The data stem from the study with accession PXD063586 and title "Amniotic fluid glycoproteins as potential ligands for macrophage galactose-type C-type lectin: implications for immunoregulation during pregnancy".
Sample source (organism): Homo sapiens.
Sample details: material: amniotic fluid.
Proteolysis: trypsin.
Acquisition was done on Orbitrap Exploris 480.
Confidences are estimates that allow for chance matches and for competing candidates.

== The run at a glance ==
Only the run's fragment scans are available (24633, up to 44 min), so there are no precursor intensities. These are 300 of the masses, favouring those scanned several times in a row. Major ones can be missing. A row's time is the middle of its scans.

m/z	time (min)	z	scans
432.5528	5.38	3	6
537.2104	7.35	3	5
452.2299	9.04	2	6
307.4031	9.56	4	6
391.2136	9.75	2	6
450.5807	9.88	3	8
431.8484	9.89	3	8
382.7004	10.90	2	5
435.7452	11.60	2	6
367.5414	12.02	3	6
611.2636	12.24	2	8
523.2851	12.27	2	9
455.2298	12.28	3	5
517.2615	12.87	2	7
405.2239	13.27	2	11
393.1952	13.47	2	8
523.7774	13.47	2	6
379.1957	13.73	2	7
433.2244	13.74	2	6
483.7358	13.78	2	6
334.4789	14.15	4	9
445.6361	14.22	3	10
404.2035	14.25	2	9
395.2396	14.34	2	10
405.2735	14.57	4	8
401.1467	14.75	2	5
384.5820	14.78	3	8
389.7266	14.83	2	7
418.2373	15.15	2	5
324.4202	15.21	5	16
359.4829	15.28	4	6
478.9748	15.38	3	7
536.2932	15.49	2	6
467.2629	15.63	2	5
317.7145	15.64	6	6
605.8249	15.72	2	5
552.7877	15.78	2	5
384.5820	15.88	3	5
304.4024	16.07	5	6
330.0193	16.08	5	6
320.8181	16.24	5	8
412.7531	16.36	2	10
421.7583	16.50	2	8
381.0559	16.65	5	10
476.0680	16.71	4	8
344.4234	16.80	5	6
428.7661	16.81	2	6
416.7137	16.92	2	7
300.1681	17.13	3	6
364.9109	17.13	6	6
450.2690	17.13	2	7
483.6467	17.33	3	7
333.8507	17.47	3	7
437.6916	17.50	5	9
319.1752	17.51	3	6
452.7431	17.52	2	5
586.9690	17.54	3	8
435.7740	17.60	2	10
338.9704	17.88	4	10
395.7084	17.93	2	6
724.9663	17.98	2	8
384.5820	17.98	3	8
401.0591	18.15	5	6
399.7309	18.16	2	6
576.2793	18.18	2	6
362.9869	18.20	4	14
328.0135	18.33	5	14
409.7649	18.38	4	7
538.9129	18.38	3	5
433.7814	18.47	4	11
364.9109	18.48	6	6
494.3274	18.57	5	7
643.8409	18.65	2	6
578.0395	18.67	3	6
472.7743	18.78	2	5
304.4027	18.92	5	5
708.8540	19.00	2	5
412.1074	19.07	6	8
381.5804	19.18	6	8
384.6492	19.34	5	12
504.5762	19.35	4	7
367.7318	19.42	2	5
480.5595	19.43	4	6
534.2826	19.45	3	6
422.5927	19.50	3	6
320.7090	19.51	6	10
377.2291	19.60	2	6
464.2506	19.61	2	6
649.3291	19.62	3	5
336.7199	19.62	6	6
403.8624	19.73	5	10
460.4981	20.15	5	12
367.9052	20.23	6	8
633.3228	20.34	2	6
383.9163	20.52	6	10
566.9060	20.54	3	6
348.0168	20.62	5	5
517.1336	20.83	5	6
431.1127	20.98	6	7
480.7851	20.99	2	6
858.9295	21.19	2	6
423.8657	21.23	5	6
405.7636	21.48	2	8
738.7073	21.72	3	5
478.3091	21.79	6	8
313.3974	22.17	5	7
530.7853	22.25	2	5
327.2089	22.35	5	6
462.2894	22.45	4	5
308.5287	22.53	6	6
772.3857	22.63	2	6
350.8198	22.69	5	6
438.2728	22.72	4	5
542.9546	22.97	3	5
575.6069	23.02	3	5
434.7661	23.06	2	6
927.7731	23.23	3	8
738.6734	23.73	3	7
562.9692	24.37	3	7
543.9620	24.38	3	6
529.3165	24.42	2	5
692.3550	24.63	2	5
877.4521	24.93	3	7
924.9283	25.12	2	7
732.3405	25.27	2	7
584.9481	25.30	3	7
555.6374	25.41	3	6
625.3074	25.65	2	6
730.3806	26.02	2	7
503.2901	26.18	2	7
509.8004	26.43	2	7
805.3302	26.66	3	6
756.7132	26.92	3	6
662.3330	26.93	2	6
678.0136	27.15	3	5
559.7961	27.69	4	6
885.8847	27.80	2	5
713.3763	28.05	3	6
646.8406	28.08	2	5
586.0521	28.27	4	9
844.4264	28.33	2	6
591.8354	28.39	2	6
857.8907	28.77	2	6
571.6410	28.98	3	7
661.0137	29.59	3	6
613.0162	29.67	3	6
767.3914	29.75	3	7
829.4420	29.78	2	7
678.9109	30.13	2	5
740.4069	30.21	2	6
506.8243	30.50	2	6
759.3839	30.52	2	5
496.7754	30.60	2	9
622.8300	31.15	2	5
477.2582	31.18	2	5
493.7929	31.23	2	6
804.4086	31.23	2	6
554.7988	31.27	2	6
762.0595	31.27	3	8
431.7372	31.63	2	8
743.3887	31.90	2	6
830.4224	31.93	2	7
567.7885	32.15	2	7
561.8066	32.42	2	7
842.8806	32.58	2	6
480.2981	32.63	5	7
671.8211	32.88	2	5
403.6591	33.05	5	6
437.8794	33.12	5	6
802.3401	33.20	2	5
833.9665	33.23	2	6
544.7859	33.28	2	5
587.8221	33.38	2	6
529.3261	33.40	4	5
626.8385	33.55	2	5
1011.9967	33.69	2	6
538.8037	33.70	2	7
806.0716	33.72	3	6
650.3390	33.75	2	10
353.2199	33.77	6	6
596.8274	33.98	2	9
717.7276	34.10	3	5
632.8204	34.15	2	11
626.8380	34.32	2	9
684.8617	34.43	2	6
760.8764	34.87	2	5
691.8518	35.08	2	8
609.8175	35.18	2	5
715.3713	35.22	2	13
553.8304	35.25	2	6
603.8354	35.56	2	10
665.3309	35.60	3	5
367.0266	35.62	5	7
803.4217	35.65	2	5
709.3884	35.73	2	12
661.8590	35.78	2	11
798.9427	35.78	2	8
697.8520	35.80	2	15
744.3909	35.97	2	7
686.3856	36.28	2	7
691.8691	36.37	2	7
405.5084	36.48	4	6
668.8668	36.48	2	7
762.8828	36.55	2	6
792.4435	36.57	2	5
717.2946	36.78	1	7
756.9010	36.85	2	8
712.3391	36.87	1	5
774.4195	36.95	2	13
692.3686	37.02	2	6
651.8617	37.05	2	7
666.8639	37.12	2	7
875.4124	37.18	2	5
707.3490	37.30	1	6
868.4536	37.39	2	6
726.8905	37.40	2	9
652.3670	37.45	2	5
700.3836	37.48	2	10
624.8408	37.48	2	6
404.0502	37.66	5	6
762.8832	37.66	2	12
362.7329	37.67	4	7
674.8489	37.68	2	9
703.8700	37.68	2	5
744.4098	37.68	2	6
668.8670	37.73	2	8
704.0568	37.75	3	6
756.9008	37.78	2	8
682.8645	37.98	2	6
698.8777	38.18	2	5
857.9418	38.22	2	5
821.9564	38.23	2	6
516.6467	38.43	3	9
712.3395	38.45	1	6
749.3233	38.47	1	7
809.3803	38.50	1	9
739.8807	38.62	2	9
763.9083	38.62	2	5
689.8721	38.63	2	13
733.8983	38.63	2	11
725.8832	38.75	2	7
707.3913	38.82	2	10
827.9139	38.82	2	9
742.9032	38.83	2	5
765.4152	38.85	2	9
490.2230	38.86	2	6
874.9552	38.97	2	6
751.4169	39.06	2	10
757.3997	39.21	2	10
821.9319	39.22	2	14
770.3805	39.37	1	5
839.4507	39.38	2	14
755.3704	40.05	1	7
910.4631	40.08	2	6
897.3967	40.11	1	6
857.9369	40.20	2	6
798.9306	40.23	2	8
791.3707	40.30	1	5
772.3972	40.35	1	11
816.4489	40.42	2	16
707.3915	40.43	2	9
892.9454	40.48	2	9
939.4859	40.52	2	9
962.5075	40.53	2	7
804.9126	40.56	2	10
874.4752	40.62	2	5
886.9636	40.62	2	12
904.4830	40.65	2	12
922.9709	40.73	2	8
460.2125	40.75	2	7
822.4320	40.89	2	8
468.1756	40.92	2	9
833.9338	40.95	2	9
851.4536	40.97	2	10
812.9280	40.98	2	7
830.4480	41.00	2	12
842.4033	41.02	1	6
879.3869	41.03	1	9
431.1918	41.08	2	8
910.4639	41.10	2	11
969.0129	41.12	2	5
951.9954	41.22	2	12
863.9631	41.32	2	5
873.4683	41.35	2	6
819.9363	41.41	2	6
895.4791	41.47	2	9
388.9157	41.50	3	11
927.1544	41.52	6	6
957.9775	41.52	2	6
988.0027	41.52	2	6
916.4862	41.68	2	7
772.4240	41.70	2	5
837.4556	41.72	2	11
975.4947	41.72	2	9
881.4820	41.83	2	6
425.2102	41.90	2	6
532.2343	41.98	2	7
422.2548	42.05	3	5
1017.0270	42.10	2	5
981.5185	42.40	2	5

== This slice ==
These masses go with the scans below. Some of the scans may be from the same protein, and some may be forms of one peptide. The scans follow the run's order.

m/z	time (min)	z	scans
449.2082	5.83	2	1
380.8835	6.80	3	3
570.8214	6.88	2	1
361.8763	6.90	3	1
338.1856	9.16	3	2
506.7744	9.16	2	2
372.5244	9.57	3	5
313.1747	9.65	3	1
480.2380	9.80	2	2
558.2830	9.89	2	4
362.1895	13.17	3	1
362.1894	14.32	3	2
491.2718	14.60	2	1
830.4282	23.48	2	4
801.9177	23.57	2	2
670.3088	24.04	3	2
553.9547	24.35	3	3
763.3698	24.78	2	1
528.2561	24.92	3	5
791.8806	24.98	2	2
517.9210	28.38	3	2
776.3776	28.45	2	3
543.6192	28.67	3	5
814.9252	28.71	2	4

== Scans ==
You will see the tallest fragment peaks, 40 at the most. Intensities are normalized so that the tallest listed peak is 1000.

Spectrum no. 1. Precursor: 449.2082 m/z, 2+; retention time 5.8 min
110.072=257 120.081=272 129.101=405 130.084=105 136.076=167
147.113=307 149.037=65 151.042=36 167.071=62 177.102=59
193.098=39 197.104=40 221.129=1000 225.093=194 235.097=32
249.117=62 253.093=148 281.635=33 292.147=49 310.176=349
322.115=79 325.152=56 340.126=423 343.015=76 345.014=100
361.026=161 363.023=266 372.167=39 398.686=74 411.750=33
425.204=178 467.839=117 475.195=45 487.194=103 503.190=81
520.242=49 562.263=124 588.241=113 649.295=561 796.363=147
Assignments: 110.072 imm. H, 120.081 imm. F, 129.101 y1-H2O+, 130.084 y1-NH3+, 136.076 imm. Y, 147.113 y1+, 221.129 a2+, 253.093 HD internal, 281.635 y4++, 310.176 y2+, 322.115 SHD-H2O internal, 325.152 y5++, 340.126 SHD internal, 372.167 FSH internal, 398.686 y6++, 425.204 y3+, 487.194 FSHD internal, 503.190 SHDY internal, 562.263 y4+, 588.241 b5+, 649.295 y5+, 796.363 y6+
ID: TFSHDYK
Certainty: 99%
Source protein: Apolipoprotein B-100 (APOB, P04114)

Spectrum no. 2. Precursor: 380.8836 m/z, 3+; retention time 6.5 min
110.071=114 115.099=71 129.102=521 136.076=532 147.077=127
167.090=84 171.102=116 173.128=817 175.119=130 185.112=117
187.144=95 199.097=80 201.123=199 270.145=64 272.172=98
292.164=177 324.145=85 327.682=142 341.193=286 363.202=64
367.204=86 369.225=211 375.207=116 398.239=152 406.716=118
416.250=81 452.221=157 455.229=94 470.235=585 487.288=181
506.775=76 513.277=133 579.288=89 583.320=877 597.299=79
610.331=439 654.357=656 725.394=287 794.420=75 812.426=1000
Assignments: 110.071 imm. H, 129.102 y1-H2O+, 171.102 y2++, 173.128 SI-CO internal, 201.123 SI internal, 292.164 y4++, 327.682 y5++, 341.193 y2+, 363.202 y6++, 375.207 precursor-NH3+++, 398.239 b4-H2O+, 406.716 y7++, 416.250 b4+, 452.221 y3-H2O+, 470.235 y3+, 487.288 b5+, 506.775 y9++, 583.320 y4+, 654.357 y5+, 725.394 y6+, 794.420 y7-H2O+, 812.426 y7+
ID: KSISAALEH[Carbamidomethyl]K
Certainty: 65%
Lower-ranked matches: KSISAALEHK[Carbamidomethyl] - 10%
Source protein: Apolipoprotein B-100 (APOB, P04114), if the peptide is right

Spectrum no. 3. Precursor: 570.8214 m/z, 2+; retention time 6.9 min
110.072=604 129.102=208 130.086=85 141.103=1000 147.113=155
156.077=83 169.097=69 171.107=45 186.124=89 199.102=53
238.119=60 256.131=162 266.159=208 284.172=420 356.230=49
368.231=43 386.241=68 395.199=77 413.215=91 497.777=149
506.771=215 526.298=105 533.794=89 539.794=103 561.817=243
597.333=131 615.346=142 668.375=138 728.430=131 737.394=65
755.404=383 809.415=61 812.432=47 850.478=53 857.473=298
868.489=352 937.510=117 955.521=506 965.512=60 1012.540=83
Assignments: 110.072 imm. H, 129.102 y1-H2O+, 130.086 y1-NH3+, 147.113 y1+, 186.124 b1+, 256.131 b2-NH3+, 266.159 y2-H2O+, 284.172 y2+, 368.231 b3-H2O+, 386.241 b3+, 395.199 y3-H2O+, 413.215 y3+, 526.298 y4+, 561.817 precursor-H2O++, 597.333 y5+, 615.346 b6+, 668.375 y6+, 728.430 b7+, 737.394 y7-H2O+, 755.404 y7+, 850.478 y8-H2O+, 857.473 b8+, 868.489 y8+, 937.510 y9-H2O+, 955.521 y9+
ID: [Carbamidomethyl]-KSISAALEHK
Certainty: 65%
Lower-ranked matches: K[Carbamidomethyl]SISAALEHK - 10%
Source protein: Apolipoprotein B-100 (APOB, P04114), if the peptide is right

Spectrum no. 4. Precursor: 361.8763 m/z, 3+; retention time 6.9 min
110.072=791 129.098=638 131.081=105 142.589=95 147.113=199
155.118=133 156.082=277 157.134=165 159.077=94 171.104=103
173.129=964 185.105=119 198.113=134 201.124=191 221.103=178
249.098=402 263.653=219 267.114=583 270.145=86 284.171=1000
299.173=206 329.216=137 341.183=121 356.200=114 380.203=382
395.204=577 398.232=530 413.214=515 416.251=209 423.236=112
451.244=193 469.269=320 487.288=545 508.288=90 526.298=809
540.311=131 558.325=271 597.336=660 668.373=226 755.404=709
Assignments: 110.072 imm. H, 131.081 SA-CO internal, 142.589 y2++, 147.113 y1+, 159.077 SA internal, 173.129 SI-CO internal, 201.124 SI internal, 263.653 y4++, 284.171 y2+, 299.173 y5++, 329.216 b3+, 356.200 precursor-NH3+++, 395.204 y3-H2O+, 413.214 y3+, 416.251 b4+, 487.288 b5+, 508.288 y4-H2O+, 526.298 y4+, 540.311 b6-H2O+, 558.325 b6+, 597.336 y5+, 668.373 y6+, 755.404 y7+
ID: KSISAALEHK
Certainty: 99%
Source protein: Apolipoprotein B-100 (APOB, P04114)

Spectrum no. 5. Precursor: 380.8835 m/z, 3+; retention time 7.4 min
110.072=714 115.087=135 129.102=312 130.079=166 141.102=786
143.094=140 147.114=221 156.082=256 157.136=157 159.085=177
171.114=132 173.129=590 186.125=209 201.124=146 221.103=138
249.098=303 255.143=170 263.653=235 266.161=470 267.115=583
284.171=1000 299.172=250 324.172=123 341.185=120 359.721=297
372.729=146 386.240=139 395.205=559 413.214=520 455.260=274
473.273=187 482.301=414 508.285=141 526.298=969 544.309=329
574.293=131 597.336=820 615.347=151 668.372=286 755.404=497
Against scan 4, the neutral mass is about 57.02 Da heavier. The peaks in common include scan 4's y2+, y3+, y4+, y4++, y5+, y5++, y6+ and y7+. Shifted by that mass: scan 4's b3+ to 386.240, b4+ to 473.273, b5+ to 544.309, b6+ to 615.347.
Assignments: 110.072 imm. H, 129.102 y1-H2O+, 147.114 y1+, 173.129 SI-CO internal, 201.124 SI internal, 255.143 b2-H2O+, 263.653 y4++, 266.161 y2-H2O+, 284.171 y2+, 299.172 y5++, 386.240 b3+, 395.205 y3-H2O+, 413.214 y3+, 455.260 b4-H2O+, 473.273 b4+, 508.285 y4-H2O+, 526.298 y4+, 544.309 b5+, 597.336 y5+, 615.347 b6+, 668.372 y6+, 755.404 y7+
ID: K[Carbamidomethyl]SISAALEHK
Certainty: 75%
Lower-ranked matches: [Carbamidomethyl]-KSISAALEHK - 15%
Source protein: Apolipoprotein B-100 (APOB, P04114)

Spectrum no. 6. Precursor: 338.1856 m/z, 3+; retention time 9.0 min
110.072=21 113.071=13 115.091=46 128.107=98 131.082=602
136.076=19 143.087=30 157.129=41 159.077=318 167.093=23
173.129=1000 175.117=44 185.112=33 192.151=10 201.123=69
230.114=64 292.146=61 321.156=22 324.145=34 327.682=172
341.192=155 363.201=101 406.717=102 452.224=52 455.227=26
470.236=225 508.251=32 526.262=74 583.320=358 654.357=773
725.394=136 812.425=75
Assignments: 110.072 imm. H, 131.082 SA-CO internal, 159.077 SA internal, 173.129 a2+, 201.123 b2+, 230.114 SAA internal, 327.682 y5++, 341.192 y2+, 363.201 y6++, 406.717 y7++, 452.224 y3-H2O+, 470.236 y3+, 508.251 ALEH[Carbamidomethyl] internal, 583.320 y4+, 654.357 y5+, 725.394 y6+, 812.425 y7+
ID: SISAALEH[Carbamidomethyl]K
Certainty: 70%
Lower-ranked matches: SISAALEHK[Carbamidomethyl] - 5%
Source protein: Apolipoprotein B-100 (APOB, P04114), if the peptide is right

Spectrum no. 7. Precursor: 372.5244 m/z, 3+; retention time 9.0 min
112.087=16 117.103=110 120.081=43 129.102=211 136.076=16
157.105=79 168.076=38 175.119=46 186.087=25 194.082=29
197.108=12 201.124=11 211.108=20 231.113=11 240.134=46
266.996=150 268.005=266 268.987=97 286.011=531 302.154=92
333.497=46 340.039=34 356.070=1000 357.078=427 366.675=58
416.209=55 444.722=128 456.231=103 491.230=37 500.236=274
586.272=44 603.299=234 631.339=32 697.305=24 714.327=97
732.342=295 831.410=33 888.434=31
Assignments: 112.087 imm. R-NH3, 120.081 imm. F, 175.119 y1+, 211.108 b2-NH3+, 302.154 y4++, 366.675 y5++, 416.209 y6++, 444.722 y7++, 456.231 y3+, 500.236 y8-NH3++, 586.272 y4-NH3+, 603.299 y4+, 714.327 y5-H2O+, 732.342 y5+, 831.410 y6+, 888.434 y7+
ID: VQGVEFSH[Carbamidomethyl]R
Certainty: 70%
Source protein: Apolipoprotein B-100 (APOB, P04114), if the peptide is right

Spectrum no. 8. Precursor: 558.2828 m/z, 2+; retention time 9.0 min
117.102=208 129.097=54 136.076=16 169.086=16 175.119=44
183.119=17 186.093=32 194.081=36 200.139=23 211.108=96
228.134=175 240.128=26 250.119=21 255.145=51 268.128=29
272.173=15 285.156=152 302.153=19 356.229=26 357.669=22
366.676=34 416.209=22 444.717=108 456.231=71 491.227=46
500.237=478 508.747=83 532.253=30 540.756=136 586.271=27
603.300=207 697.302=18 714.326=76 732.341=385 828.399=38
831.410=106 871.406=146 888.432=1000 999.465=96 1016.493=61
Assignments: 175.119 y1+, 200.139 a2+, 211.108 b2-NH3+, 228.134 b2+, 268.128 b3-NH3+, 285.156 b3+, 302.153 y4++, 357.669 y5-H2O++, 366.676 y5++, 416.209 y6++, 444.717 y7++, 456.231 y3+, 500.237 y8-NH3++, 508.747 y8++, 586.271 y4-NH3+, 603.300 y4+, 714.326 y5-H2O+, 732.341 y5+, 831.410 y6+, 871.406 y7-NH3+, 888.432 y7+, 999.465 y8-NH3+, 1016.493 y8+
ID: VQGVEFSH[Carbamidomethyl]R
Certainty: 75%
Source protein: Apolipoprotein B-100 (APOB, P04114), if the peptide is right

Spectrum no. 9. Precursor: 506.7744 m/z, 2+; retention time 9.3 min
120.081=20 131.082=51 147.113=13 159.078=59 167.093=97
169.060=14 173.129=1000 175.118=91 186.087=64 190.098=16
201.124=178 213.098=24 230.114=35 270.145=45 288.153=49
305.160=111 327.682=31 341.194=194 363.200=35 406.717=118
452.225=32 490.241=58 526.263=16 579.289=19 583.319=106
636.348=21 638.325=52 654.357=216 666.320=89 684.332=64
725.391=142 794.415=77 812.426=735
Assignments: 147.113 y1+, 173.129 a2+, 201.124 b2+, 230.114 SAA internal, 270.145 b3-H2O+, 288.153 b3+, 327.682 y5++, 341.194 y2+, 363.200 y6++, 406.717 y7++, 452.225 y3-H2O+, 583.319 y4+, 636.348 y5-H2O+, 654.357 y5+, 725.391 y6+, 794.415 y7-H2O+, 812.426 y7+
ID: SISAALEH[Carbamidomethyl]K
Certainty: 75%
Source protein: Apolipoprotein B-100 (APOB, P04114), if the peptide is right

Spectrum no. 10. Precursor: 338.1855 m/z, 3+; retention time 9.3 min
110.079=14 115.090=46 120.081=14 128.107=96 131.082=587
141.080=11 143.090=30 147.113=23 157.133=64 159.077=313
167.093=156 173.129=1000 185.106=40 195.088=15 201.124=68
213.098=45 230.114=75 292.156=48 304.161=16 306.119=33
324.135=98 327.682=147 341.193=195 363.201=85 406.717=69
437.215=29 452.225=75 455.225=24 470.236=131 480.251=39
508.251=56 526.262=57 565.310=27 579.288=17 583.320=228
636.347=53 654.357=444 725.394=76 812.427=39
Assignments: 131.082 SA-CO internal, 147.113 y1+, 159.077 SA internal, 173.129 a2+, 201.124 b2+, 230.114 SAA internal, 327.682 y5++, 341.193 y2+, 363.201 y6++, 406.717 y7++, 437.215 LEH[Carbamidomethyl] internal, 452.225 y3-H2O+, 470.236 y3+, 508.251 ALEH[Carbamidomethyl] internal, 565.310 y4-H2O+, 583.320 y4+, 636.347 y5-H2O+, 654.357 y5+, 725.394 y6+, 812.427 y7+
ID: SISAALEH[Carbamidomethyl]K
Certainty: 75%
Source protein: Apolipoprotein B-100 (APOB, P04114), if the peptide is right

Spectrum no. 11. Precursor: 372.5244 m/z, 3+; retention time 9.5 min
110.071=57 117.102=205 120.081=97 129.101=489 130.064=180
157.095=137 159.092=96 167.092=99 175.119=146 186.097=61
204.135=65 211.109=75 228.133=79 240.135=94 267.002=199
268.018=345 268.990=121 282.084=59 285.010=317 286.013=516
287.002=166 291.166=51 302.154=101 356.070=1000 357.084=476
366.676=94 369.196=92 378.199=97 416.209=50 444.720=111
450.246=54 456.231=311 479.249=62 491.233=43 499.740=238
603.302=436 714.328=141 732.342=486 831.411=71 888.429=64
Assignments: 110.071 imm. H, 120.081 imm. F, 175.119 y1+, 211.109 b2-NH3+, 228.133 b2+, 302.154 y4++, 366.676 y5++, 369.196 y2+, 416.209 y6++, 444.720 y7++, 456.231 y3+, 499.740 y8-H2O++, 603.302 y4+, 714.328 y5-H2O+, 732.342 y5+, 831.411 y6+, 888.429 y7+
ID: VQGVEFSH[Carbamidomethyl]R
Certainty: 90%
Source protein: Apolipoprotein B-100 (APOB, P04114)

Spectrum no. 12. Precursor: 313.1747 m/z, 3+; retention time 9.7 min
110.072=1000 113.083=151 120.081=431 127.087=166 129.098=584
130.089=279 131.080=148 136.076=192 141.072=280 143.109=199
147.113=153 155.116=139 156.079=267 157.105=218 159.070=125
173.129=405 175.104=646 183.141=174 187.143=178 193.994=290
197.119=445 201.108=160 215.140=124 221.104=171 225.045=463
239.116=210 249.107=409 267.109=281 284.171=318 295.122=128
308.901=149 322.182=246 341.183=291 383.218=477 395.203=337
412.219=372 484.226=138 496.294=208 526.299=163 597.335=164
Assignments: 110.072 imm. H, 147.113 y1+, 173.129 a2+, 284.171 y2+, 341.183 b4+, 395.203 y3-H2O+, 412.219 b5+, 526.299 y4+, 597.335 y5+
ID: SIS[Dehydrated]AALEHK
Certainty: 45%
Lower-ranked matches: S[Dehydrated]ISAALEHK - 45%
Source protein: Apolipoprotein B-100 (APOB, P04114)

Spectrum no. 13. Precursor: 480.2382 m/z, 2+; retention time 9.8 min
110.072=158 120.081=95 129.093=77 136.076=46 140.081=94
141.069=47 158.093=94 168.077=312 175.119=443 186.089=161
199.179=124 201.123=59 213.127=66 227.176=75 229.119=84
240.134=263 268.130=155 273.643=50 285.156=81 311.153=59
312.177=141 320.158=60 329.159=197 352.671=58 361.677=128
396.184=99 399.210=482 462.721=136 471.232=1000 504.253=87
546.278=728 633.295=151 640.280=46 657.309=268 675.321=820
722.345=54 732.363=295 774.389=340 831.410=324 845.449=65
Assignments: 110.072 imm. H, 120.081 imm. F, 158.093 a2+, 168.077 b2-H2O+, 175.119 y1+, 186.089 b2+, 201.123 VE-CO internal, 229.119 VE internal, 268.130 b3-NH3+, 273.643 y4++, 285.156 b3+, 312.177 y2+, 329.159 y5-H2O++, 396.184 b4-H2O+, 399.210 y3+, 471.232 precursor-H2O++, 546.278 y4+, 657.309 y5-H2O+, 675.321 y5+, 774.389 y6+, 831.410 y7+
ID: QGVEFSHR
Certainty: 99%
Source protein: Apolipoprotein B-100 (APOB, P04114)

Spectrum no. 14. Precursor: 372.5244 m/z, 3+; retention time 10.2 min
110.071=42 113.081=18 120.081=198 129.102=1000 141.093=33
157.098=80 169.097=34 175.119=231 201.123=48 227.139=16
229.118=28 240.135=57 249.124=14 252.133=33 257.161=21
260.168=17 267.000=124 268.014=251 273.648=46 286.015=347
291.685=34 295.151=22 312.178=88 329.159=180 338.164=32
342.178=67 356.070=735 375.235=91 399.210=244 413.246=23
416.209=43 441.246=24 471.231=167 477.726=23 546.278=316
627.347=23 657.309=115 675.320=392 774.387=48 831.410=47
Compared with scan 13, the neutral mass is about 156.09 Da heavier. Recurring here: that scan's y1+, y2+, y3+, y4+, y5+, y6+ and y7+. Moved by the same mass: scan 13's b2+ to 342.178 (b3+ here), b3+ to 441.246 (b4+ here).
Assignments: 110.071 imm. H, 120.081 imm. F, 129.102 a1+, 157.098 b1+, 175.119 y1+, 201.123 VE-CO internal, 229.118 VE internal, 257.161 a2+, 295.151 y2-NH3+, 312.178 y2+, 329.159 y5-H2O++, 338.164 y5++, 342.178 b3+, 399.210 y3+, 416.209 y7++, 441.246 b4+, 471.231 b8++, 546.278 y4+, 657.309 y5-H2O+, 675.320 y5+, 774.387 y6+, 831.410 y7+
ID: [Carbamidomethyl]-VQGVEFSHR
Certainty: 90%
Source protein: Apolipoprotein B-100 (APOB, P04114)

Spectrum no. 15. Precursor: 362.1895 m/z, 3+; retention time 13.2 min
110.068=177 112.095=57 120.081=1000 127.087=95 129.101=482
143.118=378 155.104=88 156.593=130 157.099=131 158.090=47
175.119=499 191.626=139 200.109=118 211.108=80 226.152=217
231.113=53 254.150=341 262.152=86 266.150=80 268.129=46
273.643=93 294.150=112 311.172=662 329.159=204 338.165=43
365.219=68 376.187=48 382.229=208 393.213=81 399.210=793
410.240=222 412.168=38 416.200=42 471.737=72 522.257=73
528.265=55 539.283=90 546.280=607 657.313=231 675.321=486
Against scan 14, the neutral mass is about 31.00 Da lighter. Recurring here: scan 14's y1+, y3+, y4+, y5+ and y5++. Shifted by that mass: scan 14's b3+ to 311.172, b4+ to 410.240.
Assignments: 120.081 imm. F, 129.101 GV-CO internal, 156.593 y2++, 157.099 GV internal, 158.090 y1-NH3+, 175.119 y1+, 200.109 y3++, 226.152 a2+, 254.150 b2+, 273.643 y4++, 311.172 b3+, 329.159 y5-H2O++, 338.165 y5++, 376.187 VEF internal, 393.213 b4-NH3+, 399.210 y3+, 410.240 b4+, 522.257 b5-NH3+, 528.265 y4-H2O+, 539.283 b5+, 546.280 y4+, 657.313 y5-H2O+, 675.321 y5+
ID: [Delta:H(2)C(2)]-VQGVEFSHR
Certainty: 90%
Source protein: Apolipoprotein B-100 (APOB, P04114)

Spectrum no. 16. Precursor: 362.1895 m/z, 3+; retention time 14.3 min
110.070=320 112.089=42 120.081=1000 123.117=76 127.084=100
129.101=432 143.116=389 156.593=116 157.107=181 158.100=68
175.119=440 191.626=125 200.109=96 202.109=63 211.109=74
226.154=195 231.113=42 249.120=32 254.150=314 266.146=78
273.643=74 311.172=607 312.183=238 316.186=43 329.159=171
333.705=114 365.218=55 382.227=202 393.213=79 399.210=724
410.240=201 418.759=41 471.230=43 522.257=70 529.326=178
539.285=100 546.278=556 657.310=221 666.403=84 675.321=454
Same precursor as scan 15. Recurring here: that scan's b5+, y1+, y2++, y3+, y3++, y4+, y4++ and y5+.
Assignments: 110.070 imm. H, 120.081 imm. F, 156.593 y2++, 157.107 y1-H2O+, 175.119 y1+, 200.109 y3++, 226.154 a2+, 254.150 b2+, 273.643 y4++, 311.172 b3+, 329.159 y5-H2O++, 393.213 b4-NH3+, 399.210 y3+, 410.240 b4+, 471.230 y8-H2O++, 522.257 b5-NH3+, 539.285 b5+, 546.278 y4+, 657.310 y5-H2O+, 675.321 y5+
ID: [Delta:H(2)C(2)]-VQGVEFSHR
Certainty: 90%
Source protein: Apolipoprotein B-100 (APOB, P04114)

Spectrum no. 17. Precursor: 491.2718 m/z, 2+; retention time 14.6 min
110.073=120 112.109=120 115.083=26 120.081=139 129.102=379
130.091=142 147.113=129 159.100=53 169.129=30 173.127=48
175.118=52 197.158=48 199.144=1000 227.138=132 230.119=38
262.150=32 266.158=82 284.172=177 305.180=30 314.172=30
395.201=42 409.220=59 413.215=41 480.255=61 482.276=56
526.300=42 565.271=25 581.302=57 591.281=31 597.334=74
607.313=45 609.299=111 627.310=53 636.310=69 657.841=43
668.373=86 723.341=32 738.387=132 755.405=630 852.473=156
Relative to scan 4, the neutral mass is about 102.08 Da lighter. The peaks in common include that scan's y1+, y2+, y3+, y4+, y5+, y6+ and y7+. Moved by the same mass: that scan's b3+ to 227.138 (b2+ here), b4+ to 314.172 (b3+ here).
Assignments: 110.073 imm. H, 129.102 y1-H2O+, 147.113 y1+, 199.144 a2+, 227.138 b2+, 284.172 y2+, 314.172 b3+, 395.201 y3-H2O+, 413.215 y3+, 526.300 y4+, 597.334 y5+, 668.373 y6+, 755.405 y7+
ID: [Delta:H(2)C(2)]-SISAALEHK
Certainty: 80%
Source protein: Apolipoprotein B-100 (APOB, P04114), if the peptide is right

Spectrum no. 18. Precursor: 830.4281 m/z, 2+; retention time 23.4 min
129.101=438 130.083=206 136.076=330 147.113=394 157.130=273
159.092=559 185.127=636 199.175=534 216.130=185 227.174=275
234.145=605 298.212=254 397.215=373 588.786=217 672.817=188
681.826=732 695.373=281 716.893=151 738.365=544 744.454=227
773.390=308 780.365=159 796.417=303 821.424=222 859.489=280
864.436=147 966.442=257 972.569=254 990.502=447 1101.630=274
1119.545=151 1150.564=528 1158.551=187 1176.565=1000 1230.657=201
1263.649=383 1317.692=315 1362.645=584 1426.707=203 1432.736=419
Assignments: 136.076 imm. Y, 147.113 y1+, 159.092 imm. W, 185.127 b2+, 234.145 y2+, 298.212 b3+, 588.786 y10++, 672.817 y11-H2O++, 681.826 y11++, 695.373 y6+, 738.365 y12++, 796.417 y7+, 821.424 precursor-H2O++, 864.436 b7+, 990.502 y8+, 1119.545 y9+, 1150.564 b10+, 1158.551 y10-H2O+, 1176.565 y10+, 1263.649 b11+, 1362.645 y11+, 1426.707 b12+
ID: LALWGEH[Carbamidomethyl]TGQLYSK
Certainty: 90%
Source protein: Apolipoprotein B-100 (APOB, P04114)

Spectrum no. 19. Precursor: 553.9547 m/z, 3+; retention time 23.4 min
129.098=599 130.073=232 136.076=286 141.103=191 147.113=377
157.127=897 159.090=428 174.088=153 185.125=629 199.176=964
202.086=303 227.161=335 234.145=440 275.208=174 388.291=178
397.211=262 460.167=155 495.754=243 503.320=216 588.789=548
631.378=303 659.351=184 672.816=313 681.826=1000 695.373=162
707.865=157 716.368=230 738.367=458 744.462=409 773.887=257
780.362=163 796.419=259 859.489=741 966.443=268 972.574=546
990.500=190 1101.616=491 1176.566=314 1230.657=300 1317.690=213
Same neutral mass as scan 18, in a different charge state and at about the same time. The peaks in common include that scan's y2+, y6+, y7+, y8+, y10+, y10++, y11++ and y12++.
Assignments: 136.076 imm. Y, 147.113 y1+, 159.090 imm. W, 234.145 y2+, 397.211 y3+, 495.754 y8++, 588.789 y10++, 672.816 y11-H2O++, 681.826 y11++, 695.373 y6+, 738.367 y12++, 773.887 y13++, 796.419 y7+, 990.500 y8+, 1176.566 y10+
ID: LALWGEH[Carbamidomethyl]TGQLYSK
Certainty: 90%
Source protein: Apolipoprotein B-100 (APOB, P04114)

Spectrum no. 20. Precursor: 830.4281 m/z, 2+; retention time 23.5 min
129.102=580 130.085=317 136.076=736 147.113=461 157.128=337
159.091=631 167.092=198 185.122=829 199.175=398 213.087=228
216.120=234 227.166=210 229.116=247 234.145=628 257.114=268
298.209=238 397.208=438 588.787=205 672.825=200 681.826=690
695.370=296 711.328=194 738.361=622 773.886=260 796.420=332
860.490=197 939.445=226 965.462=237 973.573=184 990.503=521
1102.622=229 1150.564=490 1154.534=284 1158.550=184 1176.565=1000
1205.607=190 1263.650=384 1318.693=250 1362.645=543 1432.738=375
Same precursor as scan 18 and at about the same time. Shared peaks include that scan's y6+, y7+, y8+, y10+, y10++, y11+, y11++ and y12++.
Assignments: 129.102 y1-H2O+, 130.085 y1-NH3+, 136.076 imm. Y, 147.113 y1+, 159.091 imm. W, 234.145 y2+, 298.209 b3+, 397.208 y3+, 588.787 y10++, 672.825 y11-H2O++, 681.826 y11++, 695.370 y6+, 738.361 y12++, 773.886 y13++, 796.420 y7+, 990.503 y8+, 1150.564 b10+, 1158.550 y10-H2O+, 1176.565 y10+, 1263.650 b11+, 1362.645 y11+
ID: LALWGEH[Carbamidomethyl]TGQLYSK
Certainty: 90%
Source protein: Apolipoprotein B-100 (APOB, P04114)

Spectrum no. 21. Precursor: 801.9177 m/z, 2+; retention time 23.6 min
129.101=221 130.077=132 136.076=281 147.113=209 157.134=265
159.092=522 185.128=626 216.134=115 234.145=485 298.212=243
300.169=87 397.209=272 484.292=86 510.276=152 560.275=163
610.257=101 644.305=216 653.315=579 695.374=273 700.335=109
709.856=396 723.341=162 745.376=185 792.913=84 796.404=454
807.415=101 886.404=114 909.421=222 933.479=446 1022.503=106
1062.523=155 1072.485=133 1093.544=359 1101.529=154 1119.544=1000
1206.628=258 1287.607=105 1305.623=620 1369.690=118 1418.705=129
Relative to scan 18, the neutral mass is about 57.02 Da lighter. The peaks in common include scan 18's b2+, b3+, y1+, y2+ and y6+. Shifted by that mass: that scan's b7+ to 807.415, b10+ to 1093.544, b11+ to 1206.628, b12+ to 1369.690, y8+ to 933.479.
Assignments: 129.101 y1-H2O+, 136.076 imm. Y, 147.113 y1+, 157.134 a2+, 159.092 imm. W, 185.128 b2+, 216.134 y2-H2O+, 234.145 y2+, 298.212 b3+, 300.169 LW internal, 397.209 y3+, 484.292 b4+, 560.275 y10++, 644.305 y11-H2O++, 653.315 y11++, 695.374 y6+, 709.856 y12++, 745.376 y13++, 792.913 precursor-H2O++, 807.415 b7+, 933.479 y8+, 1062.523 y9+, 1093.544 b10+, 1101.529 y10-H2O+, 1119.544 y10+, 1206.628 b11+, 1287.607 y11-H2O+, 1305.623 y11+, 1369.690 b12+, 1418.705 y12+
ID: LALWGEHTGQLYSK
Certainty: 99%
Source protein: Apolipoprotein B-100 (APOB, P04114)

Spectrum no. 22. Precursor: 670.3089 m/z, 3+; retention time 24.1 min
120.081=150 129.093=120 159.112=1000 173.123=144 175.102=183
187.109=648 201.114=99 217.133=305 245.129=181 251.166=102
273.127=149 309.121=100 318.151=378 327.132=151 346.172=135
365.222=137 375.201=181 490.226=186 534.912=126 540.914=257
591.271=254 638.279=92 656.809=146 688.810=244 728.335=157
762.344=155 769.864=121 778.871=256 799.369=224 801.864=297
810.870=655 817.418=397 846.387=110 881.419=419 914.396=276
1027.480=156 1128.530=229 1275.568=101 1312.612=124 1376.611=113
Assignments: 120.081 imm. F, 159.112 a2+, 187.109 b2+, 217.133 PF-CO internal, 245.129 PF internal, 318.151 b3+, 375.201 y4+, 490.226 y5+, 591.271 y6+, 638.279 y12++, 656.809 y13-CH4SO++, 688.810 y13++, 728.335 y7+, 762.344 y14++, 778.871 y15-CH4SO++, 799.369 y8+, 801.864 y15-H2O++, 810.870 y15++, 914.396 y9+, 1027.480 y10+, 1128.530 y11+, 1275.568 y12+, 1312.612 y13-CH4SO+, 1376.611 y13+
ID: SVMAPFTM[Oxidation]TIDAHTN[Deamidated]GNGK
Certainty: 95%
Source protein: Apolipoprotein B-100 (APOB, P04114)

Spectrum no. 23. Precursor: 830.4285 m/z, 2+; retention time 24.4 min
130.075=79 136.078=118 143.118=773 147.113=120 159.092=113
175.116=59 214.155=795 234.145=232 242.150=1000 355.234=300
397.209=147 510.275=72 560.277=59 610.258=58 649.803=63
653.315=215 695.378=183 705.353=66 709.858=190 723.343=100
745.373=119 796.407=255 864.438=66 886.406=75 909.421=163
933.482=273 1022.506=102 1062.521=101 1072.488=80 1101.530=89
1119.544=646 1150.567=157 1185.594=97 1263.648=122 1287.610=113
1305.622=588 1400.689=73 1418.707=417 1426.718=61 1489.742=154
Same neutral mass as scan 19, at another charge. A modification may sit on another residue here, which would move the fragments between the two sites. Recurring here: that scan's y1+, y2+, y3+ and y6+.
Assignments: 136.078 imm. Y, 143.118 a1+, 147.113 y1+, 159.092 imm. W, 214.155 a2+, 234.145 y2+, 242.150 b2+, 355.234 b3+, 397.209 y3+, 560.277 y10++, 653.315 y11++, 695.378 y6+, 705.353 b12-NH3++, 709.858 y12++, 745.373 y13++, 864.438 b7+, 933.482 y8+, 1022.506 b9+, 1062.521 y9+, 1101.530 y10-H2O+, 1119.544 y10+, 1150.567 b10+, 1263.648 b11+, 1287.610 y11-H2O+, 1305.622 y11+, 1400.689 y12-H2O+, 1418.707 y12+, 1426.718 b12+, 1489.742 y13+
ID: [Carbamidomethyl]-LALWGEHTGQLYSK
Certainty: 75%
Source protein: Apolipoprotein B-100 (APOB, P04114), if the peptide is right

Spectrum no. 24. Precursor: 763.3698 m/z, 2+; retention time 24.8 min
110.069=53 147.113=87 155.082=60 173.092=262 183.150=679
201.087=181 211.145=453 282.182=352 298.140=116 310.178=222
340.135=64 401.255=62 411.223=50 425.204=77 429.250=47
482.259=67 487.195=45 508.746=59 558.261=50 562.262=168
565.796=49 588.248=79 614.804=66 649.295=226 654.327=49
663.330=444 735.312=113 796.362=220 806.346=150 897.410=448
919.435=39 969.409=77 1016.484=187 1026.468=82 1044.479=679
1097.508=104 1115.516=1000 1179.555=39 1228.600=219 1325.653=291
Compared with scan 1, the neutral mass is about 628.32 Da heavier. The peaks in common include scan 1's y1+, y2+, y3+, y4+, y5+ and y6+.
Assignments: 110.069 imm. H, 147.113 y1+, 173.092 a2+, 183.150 PL-CO internal, 201.087 b2+, 211.145 PL internal, 282.182 PLA internal, 298.140 b3+, 310.178 y2+, 411.223 b4+, 425.204 y3+, 429.250 PLAF internal, 482.259 b5+, 487.195 FSHD internal, 558.261 y9++, 562.262 y4+, 614.804 y10++, 649.295 y5+, 654.327 y11-H2O++, 663.330 y11++, 796.362 y6+, 897.410 y7+, 1026.468 y8-H2O+, 1044.479 y8+, 1097.508 y9-H2O+, 1115.516 y9+, 1228.600 y10+, 1325.653 y11+
ID: AEPLAFTFSHDYK
Certainty: 99%
Source protein: Apolipoprotein B-100 (APOB, P04114)

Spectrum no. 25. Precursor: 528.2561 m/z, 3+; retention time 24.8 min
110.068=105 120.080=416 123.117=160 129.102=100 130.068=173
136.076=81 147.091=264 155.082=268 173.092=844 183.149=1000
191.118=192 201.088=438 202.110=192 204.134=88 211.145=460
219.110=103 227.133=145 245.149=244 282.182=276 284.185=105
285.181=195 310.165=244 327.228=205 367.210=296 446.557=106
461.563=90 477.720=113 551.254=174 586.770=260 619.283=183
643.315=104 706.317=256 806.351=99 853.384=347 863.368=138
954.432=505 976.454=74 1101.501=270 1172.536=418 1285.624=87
Assignments: 120.080 imm. F, 136.076 imm. Y, 173.092 a2+, 183.149 PL-CO internal, 201.088 b2+, 204.134 y1+, 211.145 PL internal, 282.182 PLA internal, 461.563 y11+++, 477.720 y7++, 551.254 y8++, 586.770 y9++, 619.283 y4+, 643.315 y10++, 706.317 y5+, 853.384 y6+, 954.432 y7+, 1101.501 y8+, 1172.536 y9+, 1285.624 y10+
ID: AEPLAFTFSHDYK[Carbamidomethyl]
Certainty: 35%
Lower-ranked matches: AEPLAFTFSH[Carbamidomethyl]DYK - 30%; AEPLAFTFSHD[Carbamidomethyl]YK - 5%
Source protein: Apolipoprotein B-100 (APOB, P04114), if the peptide is right

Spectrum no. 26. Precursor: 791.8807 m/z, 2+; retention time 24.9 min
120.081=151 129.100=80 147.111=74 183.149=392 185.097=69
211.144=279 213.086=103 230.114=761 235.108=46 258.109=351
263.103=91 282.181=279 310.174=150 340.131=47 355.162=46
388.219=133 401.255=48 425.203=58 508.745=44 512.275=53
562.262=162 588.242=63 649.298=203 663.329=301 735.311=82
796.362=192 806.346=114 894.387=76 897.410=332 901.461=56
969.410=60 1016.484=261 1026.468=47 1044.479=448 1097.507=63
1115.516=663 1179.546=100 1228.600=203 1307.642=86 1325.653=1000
Against scan 24, the neutral mass is about 57.02 Da heavier. Recurring here: scan 24's y5+, y6+, y7+, y8+, y9+, y10+, y11+ and y11++. Shifted by that mass: that scan's b2+ to 258.109, b3+ to 355.162.
Assignments: 120.081 imm. F, 147.111 y1+, 183.149 PL-CO internal, 211.144 PL internal, 230.114 a2+, 235.108 FS internal, 258.109 b2+, 282.181 PLA internal, 310.174 y2+, 355.162 b3+, 425.203 y3+, 562.262 y4+, 649.298 y5+, 663.329 y11++, 796.362 y6+, 897.410 y7+, 1026.468 y8-H2O+, 1044.479 y8+, 1097.507 y9-H2O+, 1115.516 y9+, 1228.600 y10+, 1307.642 y11-H2O+, 1325.653 y11+
ID: [Carbamidomethyl]-AEPLAFTFSHDYK
Certainty: 55%
Lower-ranked matches: AE[Carbamidomethyl]PLAFTFSHDYK - 20%
Source protein: Apolipoprotein B-100 (APOB, P04114), if the peptide is right

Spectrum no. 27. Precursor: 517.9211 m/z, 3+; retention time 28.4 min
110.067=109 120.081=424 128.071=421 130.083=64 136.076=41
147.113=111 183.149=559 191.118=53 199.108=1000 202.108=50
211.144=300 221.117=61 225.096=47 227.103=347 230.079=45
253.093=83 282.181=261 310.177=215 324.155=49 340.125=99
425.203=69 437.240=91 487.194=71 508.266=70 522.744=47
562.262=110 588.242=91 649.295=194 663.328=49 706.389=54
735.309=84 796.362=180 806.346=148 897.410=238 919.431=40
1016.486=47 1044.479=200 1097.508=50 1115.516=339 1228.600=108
Compared with scan 24, the neutral mass is about 26.02 Da heavier. Recurring here: that scan's y4+, y5+, y6+, y7+, y8+, y9+, y10+ and y11++. Moved by the same mass: that scan's b2+ to 227.103, b3+ to 324.155, b4+ to 437.240.
Assignments: 120.081 imm. F, 136.076 imm. Y, 147.113 y1+, 183.149 PL-CO internal, 199.108 a2+, 211.144 PL internal, 227.103 b2+, 253.093 HD internal, 282.181 PLA internal, 310.177 y2+, 324.155 b3+, 340.125 SHD internal, 425.203 y3+, 437.240 b4+, 487.194 FSHD internal, 522.744 y8++, 562.262 y4+, 649.295 y5+, 663.328 y11++, 796.362 y6+, 897.410 y7+, 1044.479 y8+, 1097.508 y9-H2O+, 1115.516 y9+, 1228.600 y10+
ID: [Delta:H(2)C(2)]-AEPLAFTFSHDYK
Certainty: 85%
Source protein: Apolipoprotein B-100 (APOB, P04114)

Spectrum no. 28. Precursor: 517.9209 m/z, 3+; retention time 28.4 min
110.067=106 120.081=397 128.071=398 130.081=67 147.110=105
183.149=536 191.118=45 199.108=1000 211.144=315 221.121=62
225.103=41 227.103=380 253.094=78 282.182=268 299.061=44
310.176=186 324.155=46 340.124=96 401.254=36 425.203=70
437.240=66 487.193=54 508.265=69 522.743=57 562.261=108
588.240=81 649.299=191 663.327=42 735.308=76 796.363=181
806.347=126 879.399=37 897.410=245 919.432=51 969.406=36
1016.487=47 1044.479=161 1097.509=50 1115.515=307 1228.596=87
Same precursor as scan 27 and at about the same time. Recurring here: scan 27's y5+, y6+, y7+, y8+, y8++, y9+, y10+ and y11++.
Assignments: 120.081 imm. F, 183.149 PL-CO internal, 199.108 a2+, 211.144 PL internal, 227.103 b2+, 253.094 HD internal, 282.182 PLA internal, 310.176 y2+, 324.155 b3+, 340.124 SHD internal, 425.203 y3+, 437.240 b4+, 487.193 FSHD internal, 522.743 y8++, 562.261 y4+, 649.299 y5+, 663.327 y11++, 796.363 y6+, 879.399 y7-H2O+, 897.410 y7+, 1044.479 y8+, 1097.509 y9-H2O+, 1115.515 y9+, 1228.596 y10+
ID: [Delta:H(2)C(2)]-AEPLAFTFSHDYK
Certainty: 85%
Source protein: Apolipoprotein B-100 (APOB, P04114)

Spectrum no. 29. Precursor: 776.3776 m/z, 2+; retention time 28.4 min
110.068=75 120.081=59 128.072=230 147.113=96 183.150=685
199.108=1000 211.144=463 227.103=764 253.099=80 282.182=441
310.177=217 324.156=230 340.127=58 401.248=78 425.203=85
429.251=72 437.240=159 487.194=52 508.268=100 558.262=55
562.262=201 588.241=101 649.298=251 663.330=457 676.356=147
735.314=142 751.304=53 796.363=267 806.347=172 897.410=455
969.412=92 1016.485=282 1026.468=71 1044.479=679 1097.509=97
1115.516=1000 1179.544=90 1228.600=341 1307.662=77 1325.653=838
Same neutral mass as scan 28, in a different charge state and at about the same time. Shared peaks include scan 28's y4+, y5+, y6+, y7+, y8+, y9+, y10+ and y11++.
Assignments: 120.081 imm. F, 147.113 y1+, 183.150 PL-CO internal, 199.108 a2+, 211.144 PL internal, 227.103 b2+, 282.182 PLA internal, 310.177 y2+, 324.156 b3+, 340.127 SHD internal, 425.203 y3+, 429.251 PLAF internal, 437.240 b4+, 487.194 FSHD internal, 558.262 y9++, 562.262 y4+, 649.298 y5+, 663.330 y11++, 796.363 y6+, 897.410 y7+, 1026.468 y8-H2O+, 1044.479 y8+, 1097.509 y9-H2O+, 1115.516 y9+, 1228.600 y10+, 1325.653 y11+
ID: [Delta:H(2)C(2)]-AEPLAFTFSHDYK
Certainty: 85%
Source protein: Apolipoprotein B-100 (APOB, P04114)

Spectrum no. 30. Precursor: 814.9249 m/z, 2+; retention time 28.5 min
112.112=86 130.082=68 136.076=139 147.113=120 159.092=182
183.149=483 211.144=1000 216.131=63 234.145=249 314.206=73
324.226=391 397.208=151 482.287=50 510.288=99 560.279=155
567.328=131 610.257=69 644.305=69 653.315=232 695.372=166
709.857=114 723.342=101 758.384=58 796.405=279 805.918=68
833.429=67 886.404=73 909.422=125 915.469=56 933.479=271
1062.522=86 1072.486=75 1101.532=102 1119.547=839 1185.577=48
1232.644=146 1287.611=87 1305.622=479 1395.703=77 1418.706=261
Against scan 21, the neutral mass is about 26.01 Da heavier. Shared peaks include that scan's y3+, y6+, y8+, y9+, y11+, y11++, y12+ and y12++. Shifted by that mass: that scan's b2+ to 211.144, b3+ to 324.226, b7+ to 833.429, b10+ to 1119.547, b11+ to 1232.644.
Assignments: 112.112 a1+, 136.076 imm. Y, 147.113 y1+, 159.092 imm. W, 183.149 a2+, 211.144 b2+, 216.131 y2-H2O+, 234.145 y2+, 324.226 b3+, 397.208 y3+, 510.288 y4+, 560.279 b10++, 567.328 b5+, 644.305 y11-H2O++, 653.315 y11++, 695.372 y6+, 709.857 y12++, 805.918 precursor-H2O++, 833.429 b7+, 915.469 y8-H2O+, 933.479 y8+, 1062.522 y9+, 1119.547 b10+, 1232.644 b11+, 1287.611 y11-H2O+, 1305.622 y11+, 1395.703 b12+, 1418.706 y12+
ID: [Delta:H(2)C(2)]-LALWGEHTGQLYSK
Certainty: 80%
Source protein: Apolipoprotein B-100 (APOB, P04114), if the peptide is right

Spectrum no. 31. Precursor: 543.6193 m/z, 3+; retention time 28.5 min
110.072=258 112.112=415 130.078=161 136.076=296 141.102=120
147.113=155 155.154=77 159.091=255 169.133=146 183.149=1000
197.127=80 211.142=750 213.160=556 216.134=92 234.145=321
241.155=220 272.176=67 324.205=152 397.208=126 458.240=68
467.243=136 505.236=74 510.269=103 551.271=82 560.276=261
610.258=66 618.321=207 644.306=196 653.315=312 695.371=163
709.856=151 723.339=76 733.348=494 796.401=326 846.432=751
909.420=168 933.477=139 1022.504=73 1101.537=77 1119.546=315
Relative to scan 21, this peptide measures about 26.02 Da heavier. Recurring here: that scan's y1+, y2+, y3+, y6+, y8+, y11++ and y12++. Shifted by that mass: scan 21's b2+ to 211.142, b10+ to 1119.546.
Assignments: 110.072 imm. H, 112.112 a1+, 136.076 imm. Y, 147.113 y1+, 159.091 imm. W, 183.149 a2+, 211.142 b2+, 216.134 y2-H2O+, 234.145 y2+, 397.208 y3+, 458.240 y8-H2O++, 467.243 y8++, 551.271 b10-H2O++, 644.306 y11-H2O++, 653.315 y11++, 695.371 y6+, 709.856 y12++, 933.477 y8+, 1101.537 b10-H2O+, 1119.546 b10+
ID: [Delta:H(2)C(2)]-LALWGEHTGQLYSK
Certainty: 80%
Source protein: Apolipoprotein B-100 (APOB, P04114), if the peptide is right

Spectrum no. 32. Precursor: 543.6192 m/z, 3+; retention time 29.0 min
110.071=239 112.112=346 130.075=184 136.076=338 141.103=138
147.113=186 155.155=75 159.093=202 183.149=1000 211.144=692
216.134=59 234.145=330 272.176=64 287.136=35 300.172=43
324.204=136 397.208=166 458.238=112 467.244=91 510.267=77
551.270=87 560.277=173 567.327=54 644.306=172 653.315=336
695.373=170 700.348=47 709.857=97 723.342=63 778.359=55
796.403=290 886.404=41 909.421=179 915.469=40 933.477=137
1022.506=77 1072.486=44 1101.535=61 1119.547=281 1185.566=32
Relative to scan 21, this peptide measures about 26.01 Da heavier. Recurring here: scan 21's y1+, y2+, y3+, y6+, y8+, y11++ and y12++. Shifted by that mass: scan 21's b2+ to 211.144.
Assignments: 110.071 imm. H, 112.112 a1+, 136.076 imm. Y, 147.113 y1+, 159.093 imm. W, 183.149 a2+, 211.144 b2+, 216.134 y2-H2O+, 234.145 y2+, 272.176 LW-CO internal, 287.136 TGQ internal, 300.172 LW internal, 397.208 y3+, 458.238 y8-H2O++, 467.244 y8++, 567.327 b5+, 644.306 y11-H2O++, 653.315 y11++, 695.373 y6+, 709.857 y12++, 915.469 y8-H2O+, 933.477 y8+
ID: [Delta:H(2)C(2)]-LALWGEHTGQLYSK
Certainty: 85%
Source protein: Apolipoprotein B-100 (APOB, P04114)

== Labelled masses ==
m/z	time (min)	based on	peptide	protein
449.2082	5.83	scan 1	TFSHDYK	APOB
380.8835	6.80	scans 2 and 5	K[Carbamidomethyl]SISAALEHK (site uncertain)	APOB
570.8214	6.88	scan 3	[Carbamidomethyl]-KSISAALEHK (uncertain)	APOB, if the peptide is right
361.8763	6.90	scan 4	KSISAALEHK	APOB
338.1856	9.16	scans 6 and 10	SISAALEH[Carbamidomethyl]K (uncertain)	APOB, if the peptide is right
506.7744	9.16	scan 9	SISAALEH[Carbamidomethyl]K (uncertain)	APOB, if the peptide is right
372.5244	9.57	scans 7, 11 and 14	VQGVEFSH[Carbamidomethyl]R	APOB
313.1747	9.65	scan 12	SIS[Dehydrated]AALEHK (site uncertain)	APOB
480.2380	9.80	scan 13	QGVEFSHR	APOB
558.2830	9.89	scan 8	VQGVEFSH[Carbamidomethyl]R (uncertain)	APOB, if the peptide is right
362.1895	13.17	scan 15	[Delta:H(2)C(2)]-VQGVEFSHR	APOB
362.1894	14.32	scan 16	[Delta:H(2)C(2)]-VQGVEFSHR	APOB
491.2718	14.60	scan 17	[Delta:H(2)C(2)]-SISAALEHK (uncertain)	APOB, if the peptide is right
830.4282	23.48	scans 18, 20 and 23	LALWGEH[Carbamidomethyl]TGQLYSK	APOB
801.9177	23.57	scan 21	LALWGEHTGQLYSK	APOB
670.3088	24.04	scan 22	SVMAPFTM[Oxidation]TIDAHTN[Deamidated]GNGK	APOB
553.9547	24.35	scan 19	LALWGEH[Carbamidomethyl]TGQLYSK	APOB
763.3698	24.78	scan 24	AEPLAFTFSHDYK	APOB
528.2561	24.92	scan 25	AEPLAFTFSHDYK[Carbamidomethyl] (only a guess)	APOB, if the peptide is right
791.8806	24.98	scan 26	[Carbamidomethyl]-AEPLAFTFSHDYK (uncertain)	APOB, if the peptide is right
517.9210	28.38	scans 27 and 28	[Delta:H(2)C(2)]-AEPLAFTFSHDYK	APOB
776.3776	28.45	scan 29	[Delta:H(2)C(2)]-AEPLAFTFSHDYK	APOB
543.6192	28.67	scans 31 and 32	[Delta:H(2)C(2)]-LALWGEHTGQLYSK	APOB
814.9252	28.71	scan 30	[Delta:H(2)C(2)]-LALWGEHTGQLYSK (uncertain)	APOB, if the peptide is right

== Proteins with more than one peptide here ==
- Scans 1, 4, 5, 11, 12, 13, 14, 15, 16, 18, 19, 20, 21, 22, 24, 27, 28, 29 and 32: 8 peptides of Apolipoprotein B-100 (APOB, P04114). These scans cover residues 1859-1867, 1898-1930, 1935-1947 and 1958-1967 of its 4563 residues. Scans 2, 3, 6, 7, 8, 9, 10, 17, 23, 25, 26, 30 and 31 may belong here too.